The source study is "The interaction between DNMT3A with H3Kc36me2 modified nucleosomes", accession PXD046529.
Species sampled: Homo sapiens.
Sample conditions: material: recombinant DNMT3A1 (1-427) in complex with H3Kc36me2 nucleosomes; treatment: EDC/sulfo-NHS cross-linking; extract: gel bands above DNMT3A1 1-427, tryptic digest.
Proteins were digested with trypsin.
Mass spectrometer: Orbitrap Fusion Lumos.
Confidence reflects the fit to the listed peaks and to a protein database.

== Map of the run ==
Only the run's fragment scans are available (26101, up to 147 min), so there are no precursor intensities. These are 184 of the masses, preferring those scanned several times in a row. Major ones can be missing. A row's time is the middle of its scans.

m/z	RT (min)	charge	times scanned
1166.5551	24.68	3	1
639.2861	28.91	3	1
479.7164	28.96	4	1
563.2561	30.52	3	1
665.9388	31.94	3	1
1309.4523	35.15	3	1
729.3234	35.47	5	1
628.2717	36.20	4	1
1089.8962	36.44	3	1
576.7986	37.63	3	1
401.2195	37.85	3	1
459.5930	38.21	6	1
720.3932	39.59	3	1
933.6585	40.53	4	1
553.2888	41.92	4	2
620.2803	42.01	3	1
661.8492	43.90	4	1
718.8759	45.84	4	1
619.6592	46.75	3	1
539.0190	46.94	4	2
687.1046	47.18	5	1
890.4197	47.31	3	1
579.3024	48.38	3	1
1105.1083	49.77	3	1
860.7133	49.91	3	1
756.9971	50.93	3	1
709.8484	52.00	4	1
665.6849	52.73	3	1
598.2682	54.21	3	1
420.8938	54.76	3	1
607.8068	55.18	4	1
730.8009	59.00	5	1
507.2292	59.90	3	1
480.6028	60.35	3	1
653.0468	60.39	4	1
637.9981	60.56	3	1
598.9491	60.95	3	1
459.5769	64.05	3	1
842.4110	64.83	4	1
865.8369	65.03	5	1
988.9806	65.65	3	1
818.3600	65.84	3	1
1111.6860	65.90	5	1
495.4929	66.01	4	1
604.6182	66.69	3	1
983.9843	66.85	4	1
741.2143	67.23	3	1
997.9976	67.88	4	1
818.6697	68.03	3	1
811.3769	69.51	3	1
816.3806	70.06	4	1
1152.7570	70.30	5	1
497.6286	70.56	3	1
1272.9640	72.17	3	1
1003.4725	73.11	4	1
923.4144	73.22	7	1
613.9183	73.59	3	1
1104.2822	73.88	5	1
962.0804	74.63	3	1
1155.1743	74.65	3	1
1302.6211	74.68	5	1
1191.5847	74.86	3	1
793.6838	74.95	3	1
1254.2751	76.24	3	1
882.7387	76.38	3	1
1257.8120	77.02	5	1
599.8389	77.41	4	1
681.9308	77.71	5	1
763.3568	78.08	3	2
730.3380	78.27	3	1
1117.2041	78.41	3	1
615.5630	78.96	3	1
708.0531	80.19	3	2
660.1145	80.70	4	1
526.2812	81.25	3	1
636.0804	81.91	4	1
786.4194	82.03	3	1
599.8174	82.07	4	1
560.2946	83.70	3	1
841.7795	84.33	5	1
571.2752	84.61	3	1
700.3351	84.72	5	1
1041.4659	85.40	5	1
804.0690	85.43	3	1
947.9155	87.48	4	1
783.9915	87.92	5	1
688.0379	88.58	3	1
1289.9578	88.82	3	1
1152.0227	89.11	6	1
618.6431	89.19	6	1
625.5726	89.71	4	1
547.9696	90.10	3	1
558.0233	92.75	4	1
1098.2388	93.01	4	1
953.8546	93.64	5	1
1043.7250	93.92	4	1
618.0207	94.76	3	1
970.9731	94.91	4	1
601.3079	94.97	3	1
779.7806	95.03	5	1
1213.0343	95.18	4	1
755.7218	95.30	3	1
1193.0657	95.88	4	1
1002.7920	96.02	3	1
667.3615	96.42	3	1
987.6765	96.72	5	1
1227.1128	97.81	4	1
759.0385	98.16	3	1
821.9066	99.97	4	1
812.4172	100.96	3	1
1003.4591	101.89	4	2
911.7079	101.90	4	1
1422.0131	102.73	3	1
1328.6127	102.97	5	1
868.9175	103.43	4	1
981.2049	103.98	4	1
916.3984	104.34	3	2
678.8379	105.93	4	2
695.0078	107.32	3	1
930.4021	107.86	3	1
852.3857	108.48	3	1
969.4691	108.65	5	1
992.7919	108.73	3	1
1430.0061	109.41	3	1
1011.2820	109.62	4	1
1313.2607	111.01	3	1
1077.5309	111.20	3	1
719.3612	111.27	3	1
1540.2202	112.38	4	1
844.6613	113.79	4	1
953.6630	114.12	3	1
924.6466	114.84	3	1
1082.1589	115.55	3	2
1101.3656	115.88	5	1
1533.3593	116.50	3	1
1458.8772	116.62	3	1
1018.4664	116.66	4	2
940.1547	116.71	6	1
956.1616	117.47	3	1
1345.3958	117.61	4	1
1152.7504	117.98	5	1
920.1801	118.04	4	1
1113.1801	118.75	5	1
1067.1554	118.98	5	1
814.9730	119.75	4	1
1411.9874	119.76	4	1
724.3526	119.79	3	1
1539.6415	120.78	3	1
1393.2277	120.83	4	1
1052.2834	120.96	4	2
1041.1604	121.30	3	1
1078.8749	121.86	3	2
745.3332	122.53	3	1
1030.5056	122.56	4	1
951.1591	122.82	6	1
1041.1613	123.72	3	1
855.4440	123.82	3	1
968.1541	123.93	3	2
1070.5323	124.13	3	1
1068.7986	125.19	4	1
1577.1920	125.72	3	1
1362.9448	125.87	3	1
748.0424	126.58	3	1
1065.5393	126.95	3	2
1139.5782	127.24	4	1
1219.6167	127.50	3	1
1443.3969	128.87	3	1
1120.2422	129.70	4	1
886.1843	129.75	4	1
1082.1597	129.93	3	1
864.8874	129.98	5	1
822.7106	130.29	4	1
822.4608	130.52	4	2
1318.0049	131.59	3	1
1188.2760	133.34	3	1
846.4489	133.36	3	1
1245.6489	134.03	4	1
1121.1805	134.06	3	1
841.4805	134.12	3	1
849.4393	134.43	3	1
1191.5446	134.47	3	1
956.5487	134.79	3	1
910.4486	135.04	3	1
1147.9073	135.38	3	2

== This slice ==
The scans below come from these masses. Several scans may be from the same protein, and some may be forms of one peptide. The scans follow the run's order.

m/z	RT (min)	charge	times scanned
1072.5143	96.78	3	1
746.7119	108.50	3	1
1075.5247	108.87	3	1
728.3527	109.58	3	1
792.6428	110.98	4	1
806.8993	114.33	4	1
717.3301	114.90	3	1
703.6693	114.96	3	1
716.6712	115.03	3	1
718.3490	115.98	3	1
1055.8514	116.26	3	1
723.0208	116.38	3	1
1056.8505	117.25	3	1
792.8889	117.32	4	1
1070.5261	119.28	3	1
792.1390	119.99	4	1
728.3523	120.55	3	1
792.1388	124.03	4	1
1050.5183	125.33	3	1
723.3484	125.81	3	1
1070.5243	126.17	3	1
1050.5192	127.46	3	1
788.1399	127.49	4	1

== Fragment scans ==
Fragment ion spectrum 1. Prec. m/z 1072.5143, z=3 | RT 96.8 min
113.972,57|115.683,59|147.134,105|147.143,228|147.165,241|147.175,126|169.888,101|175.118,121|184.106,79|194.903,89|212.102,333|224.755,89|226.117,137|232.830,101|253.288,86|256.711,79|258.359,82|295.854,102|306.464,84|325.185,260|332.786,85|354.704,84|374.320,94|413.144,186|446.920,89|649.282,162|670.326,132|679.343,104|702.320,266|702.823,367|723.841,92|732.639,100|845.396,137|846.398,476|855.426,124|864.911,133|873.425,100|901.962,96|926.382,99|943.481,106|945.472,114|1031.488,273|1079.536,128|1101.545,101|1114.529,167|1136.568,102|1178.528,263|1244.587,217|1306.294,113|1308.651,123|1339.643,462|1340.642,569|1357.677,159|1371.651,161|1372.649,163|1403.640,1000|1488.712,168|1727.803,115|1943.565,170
Matched peaks: 175.118: y1; 873.425: y6; 1031.488: y8; 1178.528: y9; 1403.640: y11; 702.320: y11(2+); 1727.803: y14; 1244.587: b12; 1357.677: b13; 679.343: b13(2+); 1488.712: b14; 1114.529: y9-64; 1339.643: b13-18; 1340.642: b13-17; 670.326: b13-18(2+); 325.185: int PNI; 702.823: y11(2+)+i
Likeliest peptide: IAATMENAQKGEIMPNIPQM(+15.99)SAFW(+31.99)YAVR, probability 35%; alternatively other, probability 65%
Source protein: Maltose/maltodextrin-binding periplasmic protein (malE, P0AEX9, Escherichia coli), if the peptide is right

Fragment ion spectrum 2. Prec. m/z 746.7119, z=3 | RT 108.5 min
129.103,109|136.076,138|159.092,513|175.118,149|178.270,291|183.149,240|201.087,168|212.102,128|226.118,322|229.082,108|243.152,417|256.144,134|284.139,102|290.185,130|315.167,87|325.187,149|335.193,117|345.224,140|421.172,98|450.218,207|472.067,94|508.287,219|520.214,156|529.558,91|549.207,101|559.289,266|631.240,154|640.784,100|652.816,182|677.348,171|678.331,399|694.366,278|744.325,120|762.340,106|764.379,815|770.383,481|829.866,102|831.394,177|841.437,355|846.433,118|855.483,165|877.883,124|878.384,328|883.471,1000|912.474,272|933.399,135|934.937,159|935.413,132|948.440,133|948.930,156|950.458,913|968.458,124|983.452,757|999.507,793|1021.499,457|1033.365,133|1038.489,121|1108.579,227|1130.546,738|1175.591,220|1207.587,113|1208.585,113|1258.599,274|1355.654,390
Matched peaks: 175.118: y1; 345.224: y3; 508.287: y4; 694.366: y5; 841.437: y6; 912.474: y7; 999.507: y8; 1130.546: y9; 1258.599: y10; 1355.654: y11; 678.331: y11(2+); 315.167: b3; 559.289: b5; 770.383: b7; 883.471: b8; 1108.579: b10; 677.348: y5-17; 764.379: b14-17(2+); 212.102: int PN; 226.118: int PQ; 325.187: int PNI; 136.076: imm(Y); 159.092: imm(W)
Likeliest peptide: KGEIMPNIPQMSAFWYAVR, probability 99%
Source protein: Maltose/maltodextrin-binding periplasmic protein (malE, P0AEX9, Escherichia coli)

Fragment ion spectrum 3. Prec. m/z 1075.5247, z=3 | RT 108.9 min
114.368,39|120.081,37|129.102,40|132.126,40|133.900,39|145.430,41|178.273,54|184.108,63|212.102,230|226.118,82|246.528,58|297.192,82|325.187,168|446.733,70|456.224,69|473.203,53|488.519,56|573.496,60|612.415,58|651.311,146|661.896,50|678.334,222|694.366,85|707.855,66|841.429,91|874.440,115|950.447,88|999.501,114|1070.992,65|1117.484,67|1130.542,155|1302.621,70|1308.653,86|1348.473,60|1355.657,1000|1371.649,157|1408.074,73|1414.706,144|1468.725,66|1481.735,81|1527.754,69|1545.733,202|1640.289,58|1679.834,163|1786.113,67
Matched peaks: 694.366: y5; 841.429: y6; 999.501: y8; 1130.542: y9; 1355.657: y11; 678.334: y11(2+); 1468.725: y12; 1679.834: y14; 651.311: b12(2+); 1414.706: b13; 707.855: b13(2+); 1545.733: b14; 184.108: int PN-28; 212.102: int PN; 226.118: int PQ; 325.187: int PNI; 456.224: int IMPN; 120.081: imm(F)
Likeliest peptide: IAATMENAQK(+57.02)GEIMPNIPQMSAFWYAVR, probability 15%; alternatively (+57.02)-IAATMENAQKGEIMPNIPQMSAFWYAVR, probability 5%; alternatively IAATME(+57.02)NAQKGEIMPNIPQMSAFWYAVR, probability 5%; alternatively IAATMENAQKGE(+57.02)IMPNIPQMSAFWYAVR, probability 5%; alternatively other, probability 70%
Source protein: Maltose/maltodextrin-binding periplasmic protein (malE, P0AEX9, Escherichia coli), if the peptide is right

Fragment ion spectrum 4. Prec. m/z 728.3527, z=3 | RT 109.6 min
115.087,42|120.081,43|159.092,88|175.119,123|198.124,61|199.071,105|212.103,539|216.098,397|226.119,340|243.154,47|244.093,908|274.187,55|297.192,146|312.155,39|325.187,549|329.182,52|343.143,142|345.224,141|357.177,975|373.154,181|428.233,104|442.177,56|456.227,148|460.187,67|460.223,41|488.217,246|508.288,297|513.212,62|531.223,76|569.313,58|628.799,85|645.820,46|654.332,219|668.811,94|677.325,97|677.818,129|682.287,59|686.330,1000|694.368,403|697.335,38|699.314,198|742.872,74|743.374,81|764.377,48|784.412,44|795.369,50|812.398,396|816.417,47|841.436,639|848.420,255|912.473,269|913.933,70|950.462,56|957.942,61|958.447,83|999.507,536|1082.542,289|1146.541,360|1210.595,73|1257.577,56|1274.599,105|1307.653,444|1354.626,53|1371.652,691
Matched peaks: 175.119: y1; 274.187: y2; 345.224: y3; 508.288: y4; 694.368: y5; 841.436: y6; 912.473: y7; 999.507: y8; 1146.541: y9; 1274.599: y10; 1371.652: y11; 686.330: y11(2+); 742.872: y12(2+); 848.420: y14(2+); 913.933: y15(2+); 244.093: b2; 357.177: b3; 488.217: b4; 699.314: b6; 812.398: b7; 1082.542: y9-64; 1210.595: y10-64; 1257.577: y10-17; 628.799: y10-18(2+); 1307.653: y11-64; 1354.626: y11-17; 654.332: y11-64(2+); 677.325: y11-18(2+); 677.818: y11-17(2+); 816.417: y14-64(2+); 682.287: b6-17; 795.369: b7-17; 216.098: a2; 329.182: a3; 460.223: a4; 198.124: int PQ-28; 212.103: int PN; 226.119: int PQ; 325.187: int PNI; 343.143: int MPN; 373.154: int PQM(+15.99); 456.227: int IMPN; 460.187: int PQM(+15.99)S; 531.223: int PQM(+15.99)SA; 697.335: int PNIPQM(+15.99); 120.081: imm(F); 159.092: imm(W); 743.374: y12(2+)+i
Likeliest peptide: GE(+57.02)IMPNIPQM(+15.99)SAFWYAVR, probability 45%; alternatively (+57.02)-GEIMPNIPQM(+15.99)SAFWYAVR, probability 25%; alternatively other, probability 30%
Source protein: Maltose/maltodextrin-binding periplasmic protein (malE, P0AEX9, Escherichia coli), if the peptide is right

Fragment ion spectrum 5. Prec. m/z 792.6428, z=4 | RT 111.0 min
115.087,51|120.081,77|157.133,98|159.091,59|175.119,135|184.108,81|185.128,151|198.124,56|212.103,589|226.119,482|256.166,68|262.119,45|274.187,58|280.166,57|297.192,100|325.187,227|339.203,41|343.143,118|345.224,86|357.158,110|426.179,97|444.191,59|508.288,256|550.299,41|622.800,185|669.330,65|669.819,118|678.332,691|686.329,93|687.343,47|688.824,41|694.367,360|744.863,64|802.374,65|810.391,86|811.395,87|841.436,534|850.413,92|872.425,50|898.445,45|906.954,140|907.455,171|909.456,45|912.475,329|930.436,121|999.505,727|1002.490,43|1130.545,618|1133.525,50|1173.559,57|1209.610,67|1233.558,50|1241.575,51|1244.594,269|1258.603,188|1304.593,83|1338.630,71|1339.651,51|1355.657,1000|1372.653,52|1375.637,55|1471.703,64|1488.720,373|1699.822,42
Relative to scan 2, this peptide measures about 929.43 Da heavier. Recurring here: scan 2's y5, y6, y7, y8, y9, y10, y11 and y11(2+). Moved by the same mass: scan 2's b3 to 1244.594 (b12 here), b5 to 1488.720 (b14 here), b7 to 1699.822 (b16 here).
Matched peaks: 175.119: y1; 274.187: y2; 345.224: y3; 508.288: y4; 694.367: y5; 841.436: y6; 912.475: y7; 999.505: y8; 1130.545: y9; 1258.603: y10; 1355.657: y11; 678.332: y11(2+); 185.128: b2; 256.166: b3; 802.374: b8; 930.436: b9; 1244.594: b12; 622.800: b12(2+); 1488.720: b14; 744.863: b14(2+); 1699.822: b16; 850.413: b16(2+); 906.954: b17(2+); 1241.575: y10-17; 1338.630: y11-17; 669.330: y11-18(2+); 669.819: y11-17(2+); 339.203: b4-18; 1471.703: b14-17; 898.445: b17-17(2+); 157.133: a2; 184.108: int PN-28; 198.124: int PQ-28; 212.103: int PN; 226.119: int PQ; 325.187: int PNI; 343.143: int MPN; 357.158: int PQM; 444.191: int PQMS; 550.299: int PNIPQ; 120.081: imm(F); 159.091: imm(W); 907.455: b17(2+)+i
Likeliest peptide: IAATMENAQKGEIMPNIPQMSAFWYAVR, probability 99%
Source protein: Maltose/maltodextrin-binding periplasmic protein (malE, P0AEX9, Escherichia coli)

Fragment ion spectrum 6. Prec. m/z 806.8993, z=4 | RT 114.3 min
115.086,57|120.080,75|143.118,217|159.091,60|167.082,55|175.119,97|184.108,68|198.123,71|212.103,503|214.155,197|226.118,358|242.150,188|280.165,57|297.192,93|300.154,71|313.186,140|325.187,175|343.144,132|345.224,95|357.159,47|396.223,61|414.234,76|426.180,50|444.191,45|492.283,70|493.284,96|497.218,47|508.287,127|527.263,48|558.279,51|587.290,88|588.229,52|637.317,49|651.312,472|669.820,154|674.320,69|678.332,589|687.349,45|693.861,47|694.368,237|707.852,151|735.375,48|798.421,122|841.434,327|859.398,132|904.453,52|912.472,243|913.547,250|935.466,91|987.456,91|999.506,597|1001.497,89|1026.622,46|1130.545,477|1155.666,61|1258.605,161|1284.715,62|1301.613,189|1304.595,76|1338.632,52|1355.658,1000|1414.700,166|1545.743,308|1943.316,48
Relative to scan 5, the neutral mass is about 57.03 Da heavier. Shared peaks include that scan's y5, y6, y7, y8, y9, y10, y11 and y11(2+). Shifted by that mass: scan 5's b2 to 242.150, b3 to 313.186, b8 to 859.398, b9 to 987.456, b12 to 1301.613.
Matched peaks: 175.119: y1; 345.224: y3; 508.287: y4; 694.368: y5; 841.434: y6; 912.472: y7; 999.506: y8; 1130.545: y9; 1258.605: y10; 1355.658: y11; 678.332: y11(2+); 242.150: b2; 313.186: b3; 414.234: b4; 674.320: b6; 859.398: b8; 987.456: b9; 558.279: b10(2+); 1301.613: b12; 651.312: b12(2+); 1414.700: b13; 707.852: b13(2+); 1545.743: b14; 935.466: b17(2+); 1338.632: y11-17; 669.820: y11-17(2+); 396.223: b4-18; 527.263: b5-18; 143.118: a1; 214.155: a2; 184.108: int PN-28; 198.123: int PQ-28; 212.103: int PN; 226.118: int PQ; 300.154: int GEI; 325.187: int PNI; 343.144: int MPN; 357.159: int PQM; 444.191: int PQMS; 497.218: int FWY; 120.080: imm(F); 159.091: imm(W)
Likeliest peptide: (+57.02)-IAATMENAQKGEIMPNIPQMSAFWYAVR, probability 65%; alternatively other, probability 35%
Source protein: Maltose/maltodextrin-binding periplasmic protein (malE, P0AEX9, Escherichia coli), if the peptide is right

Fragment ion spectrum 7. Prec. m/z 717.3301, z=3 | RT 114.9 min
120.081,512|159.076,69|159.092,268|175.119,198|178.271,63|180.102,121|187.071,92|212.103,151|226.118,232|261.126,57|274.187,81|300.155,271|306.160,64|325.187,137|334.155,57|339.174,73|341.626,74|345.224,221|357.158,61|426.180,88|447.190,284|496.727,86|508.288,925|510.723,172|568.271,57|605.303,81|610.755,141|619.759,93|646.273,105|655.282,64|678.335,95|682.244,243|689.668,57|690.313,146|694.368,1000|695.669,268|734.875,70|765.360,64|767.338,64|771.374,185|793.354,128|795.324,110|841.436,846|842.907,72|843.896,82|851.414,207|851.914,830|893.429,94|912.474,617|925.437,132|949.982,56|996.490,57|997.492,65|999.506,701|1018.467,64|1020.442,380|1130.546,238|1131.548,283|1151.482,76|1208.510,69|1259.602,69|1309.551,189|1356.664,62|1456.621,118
Matched peaks: -
Likeliest peptide: none found

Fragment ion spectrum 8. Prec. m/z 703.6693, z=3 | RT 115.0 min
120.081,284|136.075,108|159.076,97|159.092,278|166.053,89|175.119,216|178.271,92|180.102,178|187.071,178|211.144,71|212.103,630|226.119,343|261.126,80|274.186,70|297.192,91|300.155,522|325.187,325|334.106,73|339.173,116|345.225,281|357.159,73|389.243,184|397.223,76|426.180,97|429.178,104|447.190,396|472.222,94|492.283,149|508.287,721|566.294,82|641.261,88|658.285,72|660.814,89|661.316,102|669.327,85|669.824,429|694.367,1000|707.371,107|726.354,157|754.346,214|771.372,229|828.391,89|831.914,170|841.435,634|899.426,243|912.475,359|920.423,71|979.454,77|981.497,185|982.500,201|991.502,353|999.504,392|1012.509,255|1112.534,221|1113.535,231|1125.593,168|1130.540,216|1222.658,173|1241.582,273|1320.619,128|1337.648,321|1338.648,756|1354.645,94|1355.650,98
Against scan 2, the neutral mass is about 129.13 Da lighter. Recurring here: scan 2's y1, y3, y4, y5, y6, y7, y8 and y9. Moved by the same mass: scan 2's b10 to 979.454 (b9 here).
Matched peaks: 175.119: y1; 274.186: y2; 345.225: y3; 508.287: y4; 694.367: y5; 841.435: y6; 912.475: y7; 999.504: y8; 1130.540: y9; 1241.582: y10; 669.824: y11(2+); 726.354: y12(2+); 831.914: y14(2+); 187.071: b2; 300.155: b3; 447.190: b4; 658.285: b6; 771.372: b7; 979.454: b9; 339.173: y5-17(2+); 981.497: y8-18; 1112.534: y9-18; 1320.619: y11-18; 660.814: y11-18(2+); 429.178: b4-18; 641.261: b6-17; 707.371: b7-64; 754.346: b7-17; 159.076: a2; 211.144: int IP; 212.103: int PN; 261.126: int IM(+15.99); 325.187: int PNI; 472.222: int IM(+15.99)PN; 120.081: imm(F); 136.075: imm(Y); 159.092: imm(W); 661.316: y11-18(2+)+i; 982.500: y8-18+i; 1113.535: y9-18+i
Likeliest peptide: GEIM(+15.99)PNIPQ(-17.03)MSAFWYAVR, probability 75%; alternatively other, probability 25%
Source protein: Maltose/maltodextrin-binding periplasmic protein (malE, P0AEX9, Escherichia coli), if the peptide is right

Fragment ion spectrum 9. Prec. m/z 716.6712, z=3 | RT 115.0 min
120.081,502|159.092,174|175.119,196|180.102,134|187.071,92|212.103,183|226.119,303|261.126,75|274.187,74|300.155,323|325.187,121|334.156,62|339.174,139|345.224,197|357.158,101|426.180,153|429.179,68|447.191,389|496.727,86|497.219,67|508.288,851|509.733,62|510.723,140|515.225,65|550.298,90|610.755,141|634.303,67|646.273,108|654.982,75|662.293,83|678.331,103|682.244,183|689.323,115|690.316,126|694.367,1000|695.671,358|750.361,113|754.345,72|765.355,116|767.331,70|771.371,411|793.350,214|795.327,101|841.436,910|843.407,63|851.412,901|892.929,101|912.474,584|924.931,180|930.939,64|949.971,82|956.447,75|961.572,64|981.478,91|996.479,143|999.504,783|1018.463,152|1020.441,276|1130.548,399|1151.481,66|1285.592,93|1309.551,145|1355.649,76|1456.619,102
Matched peaks: -
Likeliest peptide: not identified

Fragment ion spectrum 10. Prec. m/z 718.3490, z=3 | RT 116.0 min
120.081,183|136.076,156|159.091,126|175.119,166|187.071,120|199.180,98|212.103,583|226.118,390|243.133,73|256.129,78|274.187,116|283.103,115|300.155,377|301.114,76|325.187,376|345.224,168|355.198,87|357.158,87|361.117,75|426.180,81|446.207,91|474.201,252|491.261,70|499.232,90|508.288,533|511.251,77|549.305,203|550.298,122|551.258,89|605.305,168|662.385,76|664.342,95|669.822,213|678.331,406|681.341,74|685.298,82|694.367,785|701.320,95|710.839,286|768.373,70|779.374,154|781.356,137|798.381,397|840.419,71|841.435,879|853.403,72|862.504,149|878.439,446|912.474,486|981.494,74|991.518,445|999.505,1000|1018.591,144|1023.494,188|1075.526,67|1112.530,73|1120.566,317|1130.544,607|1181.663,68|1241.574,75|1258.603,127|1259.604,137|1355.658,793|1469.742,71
Matched peaks: -
Likeliest peptide: unknown

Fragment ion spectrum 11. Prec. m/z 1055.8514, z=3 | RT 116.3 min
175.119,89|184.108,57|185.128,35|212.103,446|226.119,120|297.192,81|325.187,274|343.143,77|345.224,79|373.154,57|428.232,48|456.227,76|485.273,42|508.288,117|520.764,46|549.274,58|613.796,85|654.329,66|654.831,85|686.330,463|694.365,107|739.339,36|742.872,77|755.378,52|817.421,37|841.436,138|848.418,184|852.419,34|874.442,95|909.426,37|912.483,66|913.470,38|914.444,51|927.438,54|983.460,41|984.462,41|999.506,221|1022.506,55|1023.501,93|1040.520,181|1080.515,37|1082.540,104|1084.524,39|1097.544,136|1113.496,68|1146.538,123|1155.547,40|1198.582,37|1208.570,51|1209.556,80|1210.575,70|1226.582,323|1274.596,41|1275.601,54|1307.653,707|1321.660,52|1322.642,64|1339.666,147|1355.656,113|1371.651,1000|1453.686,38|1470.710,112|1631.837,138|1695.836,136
Matched peaks: 175.119: y1; 345.224: y3; 508.288: y4; 694.365: y5; 841.436: y6; 999.506: y8; 1146.538: y9; 1274.596: y10; 1371.651: y11; 686.330: y11(2+); 742.872: y12(2+); 1695.836: y14; 848.418: y14(2+); 185.128: b2; 1040.520: b10; 520.764: b10(2+); 1097.544: b11; 549.274: b11(2+); 1226.582: b12; 613.796: b12(2+); 1339.666: b13; 1470.710: b14; 1082.540: y9-64; 1307.653: y11-64; 654.329: y11-64(2+); 1631.837: y14-64; 1022.506: b10-18; 1023.501: b10-17; 1080.515: b11-17; 1208.570: b12-18; 1209.556: b12-17; 1321.660: b13-18; 1322.642: b13-17; 1453.686: b14-17; 1198.582: a12; 184.108: int PN-28; 212.103: int PN; 226.119: int PQ; 325.187: int PNI; 343.143: int MPN; 373.154: int PQM(+15.99); 456.227: int IMPN; 654.831: y11-64(2+)+i; 1275.601: y10+i
Likeliest peptide: IAATME(-18.01)NAQKGEIMPNIPQM(+15.99)SAFWYAVR, probability 45%; alternatively IAAT(-18.01)MENAQKGEIMPNIPQM(+15.99)SAFWYAVR, probability 30%; alternatively other, probability 25%
Source protein: Maltose/maltodextrin-binding periplasmic protein (malE, P0AEX9, Escherichia coli), if the peptide is right

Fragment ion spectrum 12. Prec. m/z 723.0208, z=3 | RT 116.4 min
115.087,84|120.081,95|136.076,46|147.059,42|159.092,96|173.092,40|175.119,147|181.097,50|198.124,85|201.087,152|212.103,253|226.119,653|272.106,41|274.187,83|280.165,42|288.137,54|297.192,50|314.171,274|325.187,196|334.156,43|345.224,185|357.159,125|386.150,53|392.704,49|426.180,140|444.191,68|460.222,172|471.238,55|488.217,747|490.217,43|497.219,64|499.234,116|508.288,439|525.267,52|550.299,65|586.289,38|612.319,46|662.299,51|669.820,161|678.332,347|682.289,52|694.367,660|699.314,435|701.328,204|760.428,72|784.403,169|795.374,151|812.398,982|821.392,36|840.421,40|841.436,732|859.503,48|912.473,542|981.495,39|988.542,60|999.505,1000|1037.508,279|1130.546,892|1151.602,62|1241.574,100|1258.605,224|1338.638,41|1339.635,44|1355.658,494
Matched peaks: 175.119: y1; 274.187: y2; 345.224: y3; 508.288: y4; 694.367: y5; 841.436: y6; 912.473: y7; 999.505: y8; 1130.546: y9; 1258.605: y10; 1355.658: y11; 678.332: y11(2+); 840.421: y14(2+); 488.217: b4; 699.314: b6; 812.398: b7; 1037.508: b9; 981.495: y8-18; 1241.574: y10-17; 1338.638: y11-17; 669.820: y11-17(2+); 682.289: b6-17; 795.374: b7-17; 460.222: a4; 784.403: a7; 198.124: int PQ-28; 212.103: int PN; 226.119: int PQ; 325.187: int PNI; 334.156: int FW; 357.159: int PQM; 444.191: int PQMS; 497.219: int FWY; 550.299: int PNIPQ; 662.299: int PQMSAF; 120.081: imm(F); 136.076: imm(Y); 159.092: imm(W); 1339.635: y11-17+i
Likeliest peptide: GEIM(+57.02)PNIPQMSAFWYAVR, probability 35%; alternatively GE(+57.02)IMPNIPQMSAFWYAVR, probability 25%; alternatively (+57.02)-GEIMPNIPQMSAFWYAVR, probability 15%; alternatively other, probability 25%
Source protein: Maltose/maltodextrin-binding periplasmic protein (malE, P0AEX9, Escherichia coli), if the peptide is right

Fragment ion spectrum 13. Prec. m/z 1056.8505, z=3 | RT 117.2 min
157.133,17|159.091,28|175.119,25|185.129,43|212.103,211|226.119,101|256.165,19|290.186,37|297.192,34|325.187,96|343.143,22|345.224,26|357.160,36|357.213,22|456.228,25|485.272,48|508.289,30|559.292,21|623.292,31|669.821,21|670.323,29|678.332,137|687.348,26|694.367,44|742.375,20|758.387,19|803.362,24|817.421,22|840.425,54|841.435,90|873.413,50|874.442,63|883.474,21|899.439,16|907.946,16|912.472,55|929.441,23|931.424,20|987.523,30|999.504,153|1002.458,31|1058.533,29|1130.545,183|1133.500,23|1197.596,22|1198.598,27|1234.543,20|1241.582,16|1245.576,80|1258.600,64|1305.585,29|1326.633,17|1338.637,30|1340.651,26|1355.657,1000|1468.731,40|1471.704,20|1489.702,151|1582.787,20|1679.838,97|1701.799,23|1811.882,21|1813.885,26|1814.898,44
Relative to scan 5, the neutral mass is about 0.99 Da heavier. Shared peaks include scan 5's y5, y6, y7, y8, y9, y10, y11 and y11(2+). Shifted by that mass, divided by the ion's charge: that scan's b8 to 803.362, b9 to 931.424, b12 to 1245.576, b12(2+) to 623.292, b14 to 1489.702.
Matched peaks: 175.119: y1; 345.224: y3; 508.289: y4; 694.367: y5; 841.435: y6; 912.472: y7; 999.504: y8; 1130.545: y9; 1258.600: y10; 1355.657: y11; 678.332: y11(2+); 1468.731: y12; 1582.787: y13; 1679.838: y14; 840.425: y14(2+); 185.129: b2; 256.165: b3; 357.213: b4; 803.362: b8; 931.424: b9; 1245.576: b12; 623.292: b12(2+); 1489.702: b14; 1813.885: b17; 1241.582: y10-17; 1338.637: y11-17; 669.821: y11-17(2+); 1340.651: b13-18; 1471.704: b14-18; 157.133: a2; 212.103: int PN; 226.119: int PQ; 325.187: int PNI; 343.143: int MPN; 357.160: int PQM; 456.228: int IMPN; 159.091: imm(W); 670.323: y11-17(2+)+i; 1814.898: b17+i
Likeliest peptide: IAATMEN(+0.98)AQKGEIMPNIPQMSAFWYAVR, probability 85%; alternatively IAATMENAQ(+0.98)KGEIMPNIPQMSAFWYAVR, probability 5%
Source protein: Maltose/maltodextrin-binding periplasmic protein (malE, P0AEX9, Escherichia coli)

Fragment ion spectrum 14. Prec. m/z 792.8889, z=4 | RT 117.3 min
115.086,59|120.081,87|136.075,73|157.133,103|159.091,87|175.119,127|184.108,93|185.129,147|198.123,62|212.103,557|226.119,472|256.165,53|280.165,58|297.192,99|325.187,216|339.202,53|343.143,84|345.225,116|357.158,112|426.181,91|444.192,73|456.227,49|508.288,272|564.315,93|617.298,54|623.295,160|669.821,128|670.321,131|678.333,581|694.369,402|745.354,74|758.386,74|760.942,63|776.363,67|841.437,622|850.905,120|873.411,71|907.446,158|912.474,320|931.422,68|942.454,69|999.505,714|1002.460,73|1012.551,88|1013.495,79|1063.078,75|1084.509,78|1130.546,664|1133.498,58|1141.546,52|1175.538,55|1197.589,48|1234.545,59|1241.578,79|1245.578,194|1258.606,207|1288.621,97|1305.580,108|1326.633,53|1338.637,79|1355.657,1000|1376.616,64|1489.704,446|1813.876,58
The same neutral mass as scan 13, at another charge and at about the same time. Recurring here: scan 13's y5, y6, y7, y8, y9, y10, y11 and y11(2+).
Matched peaks: 175.119: y1; 345.225: y3; 508.288: y4; 694.369: y5; 841.437: y6; 912.474: y7; 999.505: y8; 1130.546: y9; 1258.606: y10; 1355.657: y11; 678.333: y11(2+); 185.129: b2; 256.165: b3; 617.298: b6; 931.422: b9; 1245.578: b12; 623.295: b12(2+); 1489.704: b14; 745.354: b14(2+); 850.905: b16(2+); 1813.876: b17; 907.446: b17(2+); 1241.578: y10-17; 1338.637: y11-17; 669.821: y11-17(2+); 339.202: b4-18; 157.133: a2; 184.108: int PN-28; 198.123: int PQ-28; 212.103: int PN; 226.119: int PQ; 325.187: int PNI; 343.143: int MPN; 357.158: int PQM; 444.192: int PQMS; 456.227: int IMPN; 120.081: imm(F); 136.075: imm(Y); 159.091: imm(W); 670.321: y11-17(2+)+i
Likeliest peptide: IAATMEN(+0.98)AQKGEIMPNIPQMSAFWYAVR, probability 60%; alternatively IAATMENAQ(+0.98)KGEIMPNIPQMSAFWYAVR, probability 35%
Source protein: Maltose/maltodextrin-binding periplasmic protein (malE, P0AEX9, Escherichia coli)

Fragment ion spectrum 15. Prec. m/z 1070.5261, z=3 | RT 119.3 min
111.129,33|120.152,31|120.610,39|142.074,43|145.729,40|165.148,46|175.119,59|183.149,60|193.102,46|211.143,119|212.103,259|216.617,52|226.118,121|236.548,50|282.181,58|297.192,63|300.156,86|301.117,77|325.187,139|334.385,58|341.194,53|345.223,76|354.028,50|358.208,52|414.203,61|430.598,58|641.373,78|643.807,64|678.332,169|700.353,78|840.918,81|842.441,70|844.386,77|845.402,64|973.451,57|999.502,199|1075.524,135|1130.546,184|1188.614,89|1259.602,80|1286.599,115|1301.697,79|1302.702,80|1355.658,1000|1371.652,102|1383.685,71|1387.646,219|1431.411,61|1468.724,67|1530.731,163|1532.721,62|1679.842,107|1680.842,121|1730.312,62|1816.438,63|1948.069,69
Matched peaks: 175.119: y1; 345.223: y3; 999.502: y8; 1130.546: y9; 1355.658: y11; 678.332: y11(2+); 1468.724: y12; 1679.842: y14; 211.143: b2; 282.181: b3; 844.386: b8; 1286.599: b12; 643.807: b12(2+); 700.353: b13(2+); 1530.731: b14; 183.149: a2; 212.103: int PN; 226.118: int PQ; 300.156: int GEI; 325.187: int PNI; 1680.842: y14+i
Likeliest peptide: (+26.02)-IAATM(+15.99)ENAQKGEIMPNIPQMSAFWYAVR, probability 35%; alternatively other, probability 65%
Source protein: Maltose/maltodextrin-binding periplasmic protein (malE, P0AEX9, Escherichia coli), if the peptide is right

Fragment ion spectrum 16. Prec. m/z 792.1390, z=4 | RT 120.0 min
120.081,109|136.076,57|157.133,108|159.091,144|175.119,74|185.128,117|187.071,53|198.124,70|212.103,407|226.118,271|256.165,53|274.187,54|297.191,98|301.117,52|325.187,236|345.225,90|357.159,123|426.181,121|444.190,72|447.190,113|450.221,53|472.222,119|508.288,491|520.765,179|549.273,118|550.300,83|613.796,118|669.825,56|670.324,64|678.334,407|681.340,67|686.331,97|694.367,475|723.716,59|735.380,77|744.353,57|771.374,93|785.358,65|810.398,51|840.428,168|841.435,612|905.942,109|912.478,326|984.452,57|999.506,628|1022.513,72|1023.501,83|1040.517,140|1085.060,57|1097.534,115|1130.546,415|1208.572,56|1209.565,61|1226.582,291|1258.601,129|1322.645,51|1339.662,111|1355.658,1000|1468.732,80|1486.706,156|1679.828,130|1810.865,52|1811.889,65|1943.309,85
Matched peaks: 175.119: y1; 274.187: y2; 345.225: y3; 508.288: y4; 694.367: y5; 841.435: y6; 912.478: y7; 999.506: y8; 1130.546: y9; 1258.601: y10; 1355.658: y11; 678.334: y11(2+); 1468.732: y12; 1679.828: y14; 840.428: y14(2+); 185.128: b2; 256.165: b3; 1040.517: b10; 520.765: b10(2+); 1097.534: b11; 549.273: b11(2+); 1226.582: b12; 613.796: b12(2+); 1339.662: b13; 1486.706: b14; 1810.865: b17; 905.942: b17(2+); 669.825: y11-17(2+); 1022.513: b10-18; 1023.501: b10-17; 1208.572: b12-18; 1209.565: b12-17; 1322.645: b13-17; 157.133: a2; 187.071: int GE; 198.124: int PQ-28; 212.103: int PN; 226.118: int PQ; 325.187: int PNI; 357.159: int PQM; 444.190: int PQMS; 447.190: int GEIM(+15.99); 472.222: int IM(+15.99)PN; 550.300: int PNIPQ; 681.340: int PNIPQM; 120.081: imm(F); 136.076: imm(Y); 159.091: imm(W); 670.324: y11-17(2+)+i
Likeliest peptide: IAATME(-18.01)NAQKGEIM(+15.99)PNIPQMSAFWYAVR, probability 45%; alternatively IAAT(-18.01)MENAQKGEIM(+15.99)PNIPQMSAFWYAVR, probability 35%; alternatively other, probability 20%
Source protein: Maltose/maltodextrin-binding periplasmic protein (malE, P0AEX9, Escherichia coli), if the peptide is right

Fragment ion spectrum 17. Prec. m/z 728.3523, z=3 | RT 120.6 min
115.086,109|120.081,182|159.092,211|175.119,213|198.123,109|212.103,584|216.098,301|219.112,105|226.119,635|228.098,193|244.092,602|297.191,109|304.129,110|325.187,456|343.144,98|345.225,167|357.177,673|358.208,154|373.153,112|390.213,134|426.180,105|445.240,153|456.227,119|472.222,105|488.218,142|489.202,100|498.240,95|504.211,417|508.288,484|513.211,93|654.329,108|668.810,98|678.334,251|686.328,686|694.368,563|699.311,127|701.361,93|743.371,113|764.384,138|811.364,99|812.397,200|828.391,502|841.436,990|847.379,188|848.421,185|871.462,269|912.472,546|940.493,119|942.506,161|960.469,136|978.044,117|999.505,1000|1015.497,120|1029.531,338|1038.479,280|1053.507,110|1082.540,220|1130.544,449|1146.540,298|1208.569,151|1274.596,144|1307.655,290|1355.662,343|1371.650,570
Against scan 2, the neutral mass is about 55.08 Da lighter. The peaks in common include that scan's y1, y3, y4, y5, y6, y7 and y8.
Matched peaks: 175.119: y1; 345.225: y3; 508.288: y4; 694.368: y5; 841.436: y6; 912.472: y7; 999.505: y8; 1146.540: y9; 1274.596: y10; 1371.650: y11; 686.328: y11(2+); 848.421: y14(2+); 244.092: b2; 357.177: b3; 488.218: b4; 699.311: b6; 812.397: b7; 1082.540: y9-64; 1307.655: y11-64; 654.329: y11-64(2+); 216.098: a2; 198.123: int PQ-28; 212.103: int PN; 219.112: int AF; 226.119: int PQ; 325.187: int PNI; 343.144: int MPN; 373.153: int PQM(+15.99); 456.227: int IMPN; 120.081: imm(F); 159.092: imm(W)
Likeliest peptide: (+57.02)-GEIMPNIPQM(+15.99)SAFWYAVR, probability 70%; alternatively other, probability 30%
Source protein: Maltose/maltodextrin-binding periplasmic protein (malE, P0AEX9, Escherichia coli), if the peptide is right

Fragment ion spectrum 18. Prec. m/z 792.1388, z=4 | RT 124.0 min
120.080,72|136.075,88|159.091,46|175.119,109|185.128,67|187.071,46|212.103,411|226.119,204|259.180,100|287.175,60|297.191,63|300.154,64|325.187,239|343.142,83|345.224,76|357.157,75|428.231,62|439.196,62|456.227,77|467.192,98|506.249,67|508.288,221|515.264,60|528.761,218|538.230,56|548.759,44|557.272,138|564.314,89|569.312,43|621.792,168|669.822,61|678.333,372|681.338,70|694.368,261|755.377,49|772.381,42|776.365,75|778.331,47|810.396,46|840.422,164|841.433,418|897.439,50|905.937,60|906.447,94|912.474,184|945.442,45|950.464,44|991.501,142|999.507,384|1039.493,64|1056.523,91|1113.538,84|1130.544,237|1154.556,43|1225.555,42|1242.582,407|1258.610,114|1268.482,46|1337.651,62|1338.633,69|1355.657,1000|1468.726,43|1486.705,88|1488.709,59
Matched peaks: 175.119: y1; 345.224: y3; 508.288: y4; 694.368: y5; 841.433: y6; 912.474: y7; 999.507: y8; 1130.544: y9; 1258.610: y10; 1468.726: y12; 840.422: y14(2+); 185.128: b2; 1056.523: b10; 528.761: b10(2+); 1113.538: b11; 557.272: b11(2+); 1242.582: b12; 621.792: b12(2+); 1355.657: b13; 678.333: b13(2+); 1486.705: b14; 905.937: b17(2+); 1039.493: b10-17; 548.759: b11-17(2+); 1225.555: b12-17; 1337.651: b13-18; 1338.633: b13-17; 669.822: b13-17(2+); 897.439: b17-17(2+); 1154.556: b22-17(2+); 187.071: int GE; 212.103: int PN; 226.119: int PQ; 300.154: int GEI; 325.187: int PNI; 343.142: int MPN; 357.157: int PQM; 456.227: int IMPN; 681.338: int PNIPQM; 120.080: imm(F); 136.075: imm(Y); 159.091: imm(W); 906.447: b17(2+)+i
Likeliest peptide: IAATM(+15.99)E(-18.01)NAQKGEIMPNIPQMSAFWYAVR, probability 50%; alternatively IAAT(-18.01)M(+15.99)ENAQKGEIMPNIPQMSAFWYAVR, probability 35%; alternatively other, probability 15%
Source protein: Maltose/maltodextrin-binding periplasmic protein (malE, P0AEX9, Escherichia coli)

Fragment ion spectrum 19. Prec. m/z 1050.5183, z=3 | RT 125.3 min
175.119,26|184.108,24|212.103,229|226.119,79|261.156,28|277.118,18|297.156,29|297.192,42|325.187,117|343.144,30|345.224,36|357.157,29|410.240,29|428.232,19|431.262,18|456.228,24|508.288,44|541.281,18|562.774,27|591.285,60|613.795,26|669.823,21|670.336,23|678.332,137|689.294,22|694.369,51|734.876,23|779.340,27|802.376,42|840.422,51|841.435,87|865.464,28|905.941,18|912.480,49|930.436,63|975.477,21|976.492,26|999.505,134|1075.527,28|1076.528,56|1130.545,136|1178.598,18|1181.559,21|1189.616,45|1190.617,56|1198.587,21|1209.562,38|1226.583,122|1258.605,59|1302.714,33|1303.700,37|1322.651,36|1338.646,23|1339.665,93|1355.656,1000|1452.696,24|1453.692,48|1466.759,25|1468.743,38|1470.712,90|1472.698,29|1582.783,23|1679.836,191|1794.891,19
Relative to scan 5, the neutral mass is about 18.01 Da lighter. Shared peaks include scan 5's y5, y6, y7, y8, y9, y10, y11 and y11(2+). Shifted by that mass, divided by the ion's charge: that scan's b12 to 1226.583, b12(2+) to 613.795, b14 to 1470.712.
Matched peaks: 175.119: y1; 345.224: y3; 508.288: y4; 694.369: y5; 841.435: y6; 912.480: y7; 999.505: y8; 1130.545: y9; 1258.605: y10; 1355.656: y11; 678.332: y11(2+); 1468.743: y12; 734.876: y12(2+); 1582.783: y13; 1679.836: y14; 840.422: y14(2+); 905.941: y15(2+); 802.376: b8; 930.436: b9; 1226.583: b12; 613.795: b12(2+); 1339.665: b13; 670.336: b13(2+); 1470.712: b14; 1794.891: b17; 669.823: y11-17(2+); 1209.562: b12-17; 1322.651: b13-17; 1452.696: b14-18; 1453.692: b14-17; 1198.587: a12; 184.108: int PN-28; 212.103: int PN; 226.119: int PQ; 297.156: int KGE(-18.01); 325.187: int PNI; 343.144: int MPN; 357.157: int PQM; 410.240: int KGE(-18.01)I; 456.228: int IMPN
Likeliest peptide: IAATMENAQKGE(-18.01)IMPNIPQMSAFWYAVR, probability 85%; alternatively other, probability 15%
Source protein: Maltose/maltodextrin-binding periplasmic protein (malE, P0AEX9, Escherichia coli)

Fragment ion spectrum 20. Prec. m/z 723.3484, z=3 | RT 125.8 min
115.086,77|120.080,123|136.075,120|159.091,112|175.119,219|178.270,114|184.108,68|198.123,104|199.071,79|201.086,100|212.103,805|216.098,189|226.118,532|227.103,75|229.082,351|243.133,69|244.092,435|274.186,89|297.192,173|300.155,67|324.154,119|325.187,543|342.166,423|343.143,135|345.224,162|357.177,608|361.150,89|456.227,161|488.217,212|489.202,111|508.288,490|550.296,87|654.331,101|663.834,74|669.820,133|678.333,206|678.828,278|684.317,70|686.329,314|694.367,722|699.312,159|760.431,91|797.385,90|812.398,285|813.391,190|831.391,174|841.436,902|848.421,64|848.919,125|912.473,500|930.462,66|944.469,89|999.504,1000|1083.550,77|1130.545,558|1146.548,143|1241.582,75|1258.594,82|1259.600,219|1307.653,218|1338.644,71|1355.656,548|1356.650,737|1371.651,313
Relative to scan 2, the neutral mass is about 70.09 Da lighter. The peaks in common include that scan's y5, y6, y7, y8, y9, y10, y11 and y11(2+). Shifted by that mass: scan 2's b5 to 489.202 (b4 here).
Matched peaks: 175.119: y1; 274.186: y2; 345.224: y3; 508.288: y4; 694.367: y5; 841.436: y6; 912.473: y7; 999.504: y8; 1130.545: y9; 1258.594: y10; 1355.656: y11; 678.333: y11(2+); 229.082: b2; 342.166: b3; 489.202: b4; 1241.582: y10-17; 669.820: y11-17(2+); 324.154: b3-18; 201.086: a2; 184.108: int PN-28; 198.123: int PQ-28; 212.103: int PN; 226.118: int PQ; 243.133: int EI; 325.187: int PNI; 550.296: int PNIPQ; 120.080: imm(F); 136.075: imm(Y); 159.091: imm(W); 1356.650: y11+i
Likeliest peptide: (+42.01)-GEIM(+15.99)PNIPQMSAFWYAVR, probability 75%; alternatively other, probability 25%
Source protein: Maltose/maltodextrin-binding periplasmic protein (malE, P0AEX9, Escherichia coli), if the peptide is right

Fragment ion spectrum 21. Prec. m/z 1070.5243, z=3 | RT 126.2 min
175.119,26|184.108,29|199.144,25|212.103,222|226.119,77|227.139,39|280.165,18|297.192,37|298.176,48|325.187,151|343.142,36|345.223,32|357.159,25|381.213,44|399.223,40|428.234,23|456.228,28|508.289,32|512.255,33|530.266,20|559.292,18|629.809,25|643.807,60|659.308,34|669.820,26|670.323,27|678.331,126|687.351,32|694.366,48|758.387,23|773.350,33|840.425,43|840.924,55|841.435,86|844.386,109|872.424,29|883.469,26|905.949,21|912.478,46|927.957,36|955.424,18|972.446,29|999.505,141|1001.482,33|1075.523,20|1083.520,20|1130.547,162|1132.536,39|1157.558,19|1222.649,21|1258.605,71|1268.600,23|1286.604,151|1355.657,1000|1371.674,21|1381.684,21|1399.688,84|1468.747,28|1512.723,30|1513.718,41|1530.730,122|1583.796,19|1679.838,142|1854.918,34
Relative to scan 5, this peptide measures about 42.01 Da heavier. Recurring here: that scan's y5, y6, y7, y8, y9, y10, y11 and y11(2+). Shifted by that mass: scan 5's b2 to 227.139, b3 to 298.176, b8 to 844.386, b9 to 972.446, b12 to 1286.604.
Matched peaks: 175.119: y1; 345.223: y3; 508.289: y4; 694.366: y5; 841.435: y6; 912.478: y7; 999.505: y8; 1130.547: y9; 1258.605: y10; 629.809: y10(2+); 1355.657: y11; 678.331: y11(2+); 1468.747: y12; 1679.838: y14; 840.425: y14(2+); 905.949: y15(2+); 227.139: b2; 298.176: b3; 399.223: b4; 530.266: b5; 659.308: b6; 773.350: b7; 844.386: b8; 972.446: b9; 1157.558: b11; 1286.604: b12; 643.807: b12(2+); 1399.688: b13; 1530.730: b14; 1854.918: b17; 927.957: b17(2+); 669.820: y11-17(2+); 280.165: b3-18; 381.213: b4-18; 512.255: b5-18; 955.424: b9-17; 1083.520: b10-17; 1268.600: b12-18; 1381.684: b13-18; 1512.723: b14-18; 199.144: a2; 184.108: int PN-28; 212.103: int PN; 226.119: int PQ; 325.187: int PNI; 343.142: int MPN; 357.159: int PQM; 456.228: int IMPN; 670.323: y11-17(2+)+i; 840.924: y14(2+)+i; 1513.718: b14-18+i
Likeliest peptide: (+42.01)-IAATMENAQKGEIMPNIPQMSAFWYAVR, probability 85%; alternatively other, probability 15%
Source protein: Maltose/maltodextrin-binding periplasmic protein (malE, P0AEX9, Escherichia coli)

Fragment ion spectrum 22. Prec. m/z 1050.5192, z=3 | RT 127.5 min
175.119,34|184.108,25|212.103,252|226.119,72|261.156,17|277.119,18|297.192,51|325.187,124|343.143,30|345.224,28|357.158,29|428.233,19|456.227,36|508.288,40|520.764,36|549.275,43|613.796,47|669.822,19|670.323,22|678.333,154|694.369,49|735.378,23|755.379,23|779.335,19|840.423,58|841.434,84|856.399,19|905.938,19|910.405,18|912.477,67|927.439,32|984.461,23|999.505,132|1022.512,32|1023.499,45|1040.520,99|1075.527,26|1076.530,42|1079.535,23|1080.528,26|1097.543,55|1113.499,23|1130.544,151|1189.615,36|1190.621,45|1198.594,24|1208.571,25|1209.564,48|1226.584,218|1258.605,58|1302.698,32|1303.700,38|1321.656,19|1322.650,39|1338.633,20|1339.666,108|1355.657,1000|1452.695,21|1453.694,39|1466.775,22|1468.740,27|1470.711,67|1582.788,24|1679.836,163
Matched peaks: 175.119: y1; 345.224: y3; 508.288: y4; 694.369: y5; 841.434: y6; 912.477: y7; 999.505: y8; 1130.544: y9; 1258.605: y10; 1355.657: y11; 678.333: y11(2+); 1468.740: y12; 1582.788: y13; 1679.836: y14; 840.423: y14(2+); 905.938: y15(2+); 1040.520: b10; 520.764: b10(2+); 1097.543: b11; 549.275: b11(2+); 1226.584: b12; 613.796: b12(2+); 1339.666: b13; 1470.711: b14; 1338.633: y11-17; 669.822: y11-17(2+); 1022.512: b10-18; 1023.499: b10-17; 1079.535: b11-18; 1208.571: b12-18; 1209.564: b12-17; 1322.650: b13-17; 1452.695: b14-18; 1453.694: b14-17; 1198.594: a12; 184.108: int PN-28; 212.103: int PN; 226.119: int PQ; 325.187: int PNI; 343.143: int MPN; 357.158: int PQM; 456.227: int IMPN; 670.323: y11-17(2+)+i
Likeliest peptide: IAATME(-18.01)NAQKGEIMPNIPQMSAFWYAVR, probability 45%; alternatively IAAT(-18.01)MENAQKGEIMPNIPQMSAFWYAVR, probability 30%; alternatively other, probability 25%
Source protein: Maltose/maltodextrin-binding periplasmic protein (malE, P0AEX9, Escherichia coli), if the peptide is right

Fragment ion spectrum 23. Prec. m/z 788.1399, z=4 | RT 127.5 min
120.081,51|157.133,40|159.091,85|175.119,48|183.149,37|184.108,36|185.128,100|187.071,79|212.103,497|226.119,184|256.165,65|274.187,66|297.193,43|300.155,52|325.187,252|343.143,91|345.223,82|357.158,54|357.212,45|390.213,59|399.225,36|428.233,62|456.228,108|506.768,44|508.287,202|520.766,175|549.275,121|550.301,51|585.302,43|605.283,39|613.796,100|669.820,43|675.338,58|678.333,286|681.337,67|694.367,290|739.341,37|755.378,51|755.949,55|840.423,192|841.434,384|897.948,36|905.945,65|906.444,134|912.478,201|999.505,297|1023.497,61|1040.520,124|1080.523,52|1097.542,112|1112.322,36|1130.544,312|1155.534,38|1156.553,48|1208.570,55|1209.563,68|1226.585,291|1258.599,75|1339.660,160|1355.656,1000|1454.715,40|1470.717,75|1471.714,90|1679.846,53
The same neutral mass as scan 19, in a different charge state, but 2 min later. A modification may sit on another residue here, which would move the fragments between the two sites. The peaks in common include that scan's y8, y9, y10, y11, y11(2+), y14, y14(2+) and y15(2+).
Matched peaks: 175.119: y1; 274.187: y2; 345.223: y3; 508.287: y4; 694.367: y5; 841.434: y6; 912.478: y7; 999.505: y8; 1130.544: y9; 1258.599: y10; 1355.656: y11; 678.333: y11(2+); 1679.846: y14; 840.423: y14(2+); 905.945: y15(2+); 185.128: b2; 256.165: b3; 357.212: b4; 1040.520: b10; 520.766: b10(2+); 1097.542: b11; 549.275: b11(2+); 1226.585: b12; 613.796: b12(2+); 1339.660: b13; 1470.717: b14; 897.948: b17(2+); 669.820: y11-17(2+); 1023.497: b10-17; 1080.523: b11-17; 1208.570: b12-18; 1209.563: b12-17; 605.283: b12-17(2+); 157.133: a2; 184.108: int PN-28; 187.071: int GE; 212.103: int PN; 226.119: int PQ; 300.155: int GEI; 325.187: int PNI; 343.143: int MPN; 357.158: int PQM; 456.228: int IMPN; 550.301: int PNIPQ; 681.337: int PNIPQM; 120.081: imm(F); 159.091: imm(W); 906.444: y15(2+)+i; 1471.714: b14+i
Likeliest peptide: IAATME(-18.01)NAQKGEIMPNIPQMSAFWYAVR, probability 75%; alternatively other, probability 25%
Source protein: Maltose/maltodextrin-binding periplasmic protein (malE, P0AEX9, Escherichia coli), if the peptide is right

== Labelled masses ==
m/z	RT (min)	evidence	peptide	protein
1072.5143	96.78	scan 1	IAATMENAQKGEIMPNIPQM(+15.99)SAFW(+31.99)YAVR (only a guess)	malE, if the peptide is right
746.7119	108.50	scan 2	KGEIMPNIPQMSAFWYAVR	malE
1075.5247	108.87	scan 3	IAATMENAQK(+57.02)GEIMPNIPQMSAFWYAVR (only a guess)	malE, if the peptide is right
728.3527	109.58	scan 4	GE(+57.02)IMPNIPQM(+15.99)SAFWYAVR (only a guess)	malE, if the peptide is right
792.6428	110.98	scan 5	IAATMENAQKGEIMPNIPQMSAFWYAVR	malE
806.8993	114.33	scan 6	(+57.02)-IAATMENAQKGEIMPNIPQMSAFWYAVR (uncertain)	malE, if the peptide is right
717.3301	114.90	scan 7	not assigned	-
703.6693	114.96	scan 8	GEIM(+15.99)PNIPQ(-17.03)MSAFWYAVR (uncertain)	malE, if the peptide is right
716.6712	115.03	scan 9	not assigned	-
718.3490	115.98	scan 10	not assigned	-
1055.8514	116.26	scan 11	IAATME(-18.01)NAQKGEIMPNIPQM(+15.99)SAFWYAVR (only a guess)	malE, if the peptide is right
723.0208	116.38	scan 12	GEIM(+57.02)PNIPQMSAFWYAVR (only a guess)	malE, if the peptide is right
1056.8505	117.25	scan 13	IAATMEN(+0.98)AQKGEIMPNIPQMSAFWYAVR (site uncertain)	malE
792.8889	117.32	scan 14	IAATMEN(+0.98)AQKGEIMPNIPQMSAFWYAVR (site uncertain)	malE
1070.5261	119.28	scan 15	(+26.02)-IAATM(+15.99)ENAQKGEIMPNIPQMSAFWYAVR (only a guess)	malE, if the peptide is right
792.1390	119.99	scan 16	IAATME(-18.01)NAQKGEIM(+15.99)PNIPQMSAFWYAVR (only a guess)	malE, if the peptide is right
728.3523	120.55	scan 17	(+57.02)-GEIMPNIPQM(+15.99)SAFWYAVR (uncertain)	malE, if the peptide is right
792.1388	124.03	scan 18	IAATM(+15.99)E(-18.01)NAQKGEIMPNIPQMSAFWYAVR (site uncertain)	malE
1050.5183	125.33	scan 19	IAATMENAQKGE(-18.01)IMPNIPQMSAFWYAVR	malE
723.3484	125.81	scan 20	(+42.01)-GEIM(+15.99)PNIPQMSAFWYAVR (uncertain)	malE, if the peptide is right
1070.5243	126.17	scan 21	(+42.01)-IAATMENAQKGEIMPNIPQMSAFWYAVR	malE
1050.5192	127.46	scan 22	IAATME(-18.01)NAQKGEIMPNIPQMSAFWYAVR (only a guess)	malE, if the peptide is right
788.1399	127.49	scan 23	IAATME(-18.01)NAQKGEIMPNIPQMSAFWYAVR (uncertain)	malE, if the peptide is right

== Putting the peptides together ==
- Scans 2, 5, 13, 14, 18, 19 and 21: 2 peptides of Maltose/maltodextrin-binding periplasmic protein (malE, P0AEX9, Escherichia coli). These scans cover residues 343-370 of its 396 residues. Scans 1, 3, 4, 6, 8, 11, 12, 15, 16, 17, 20, 22 and 23 may belong here too.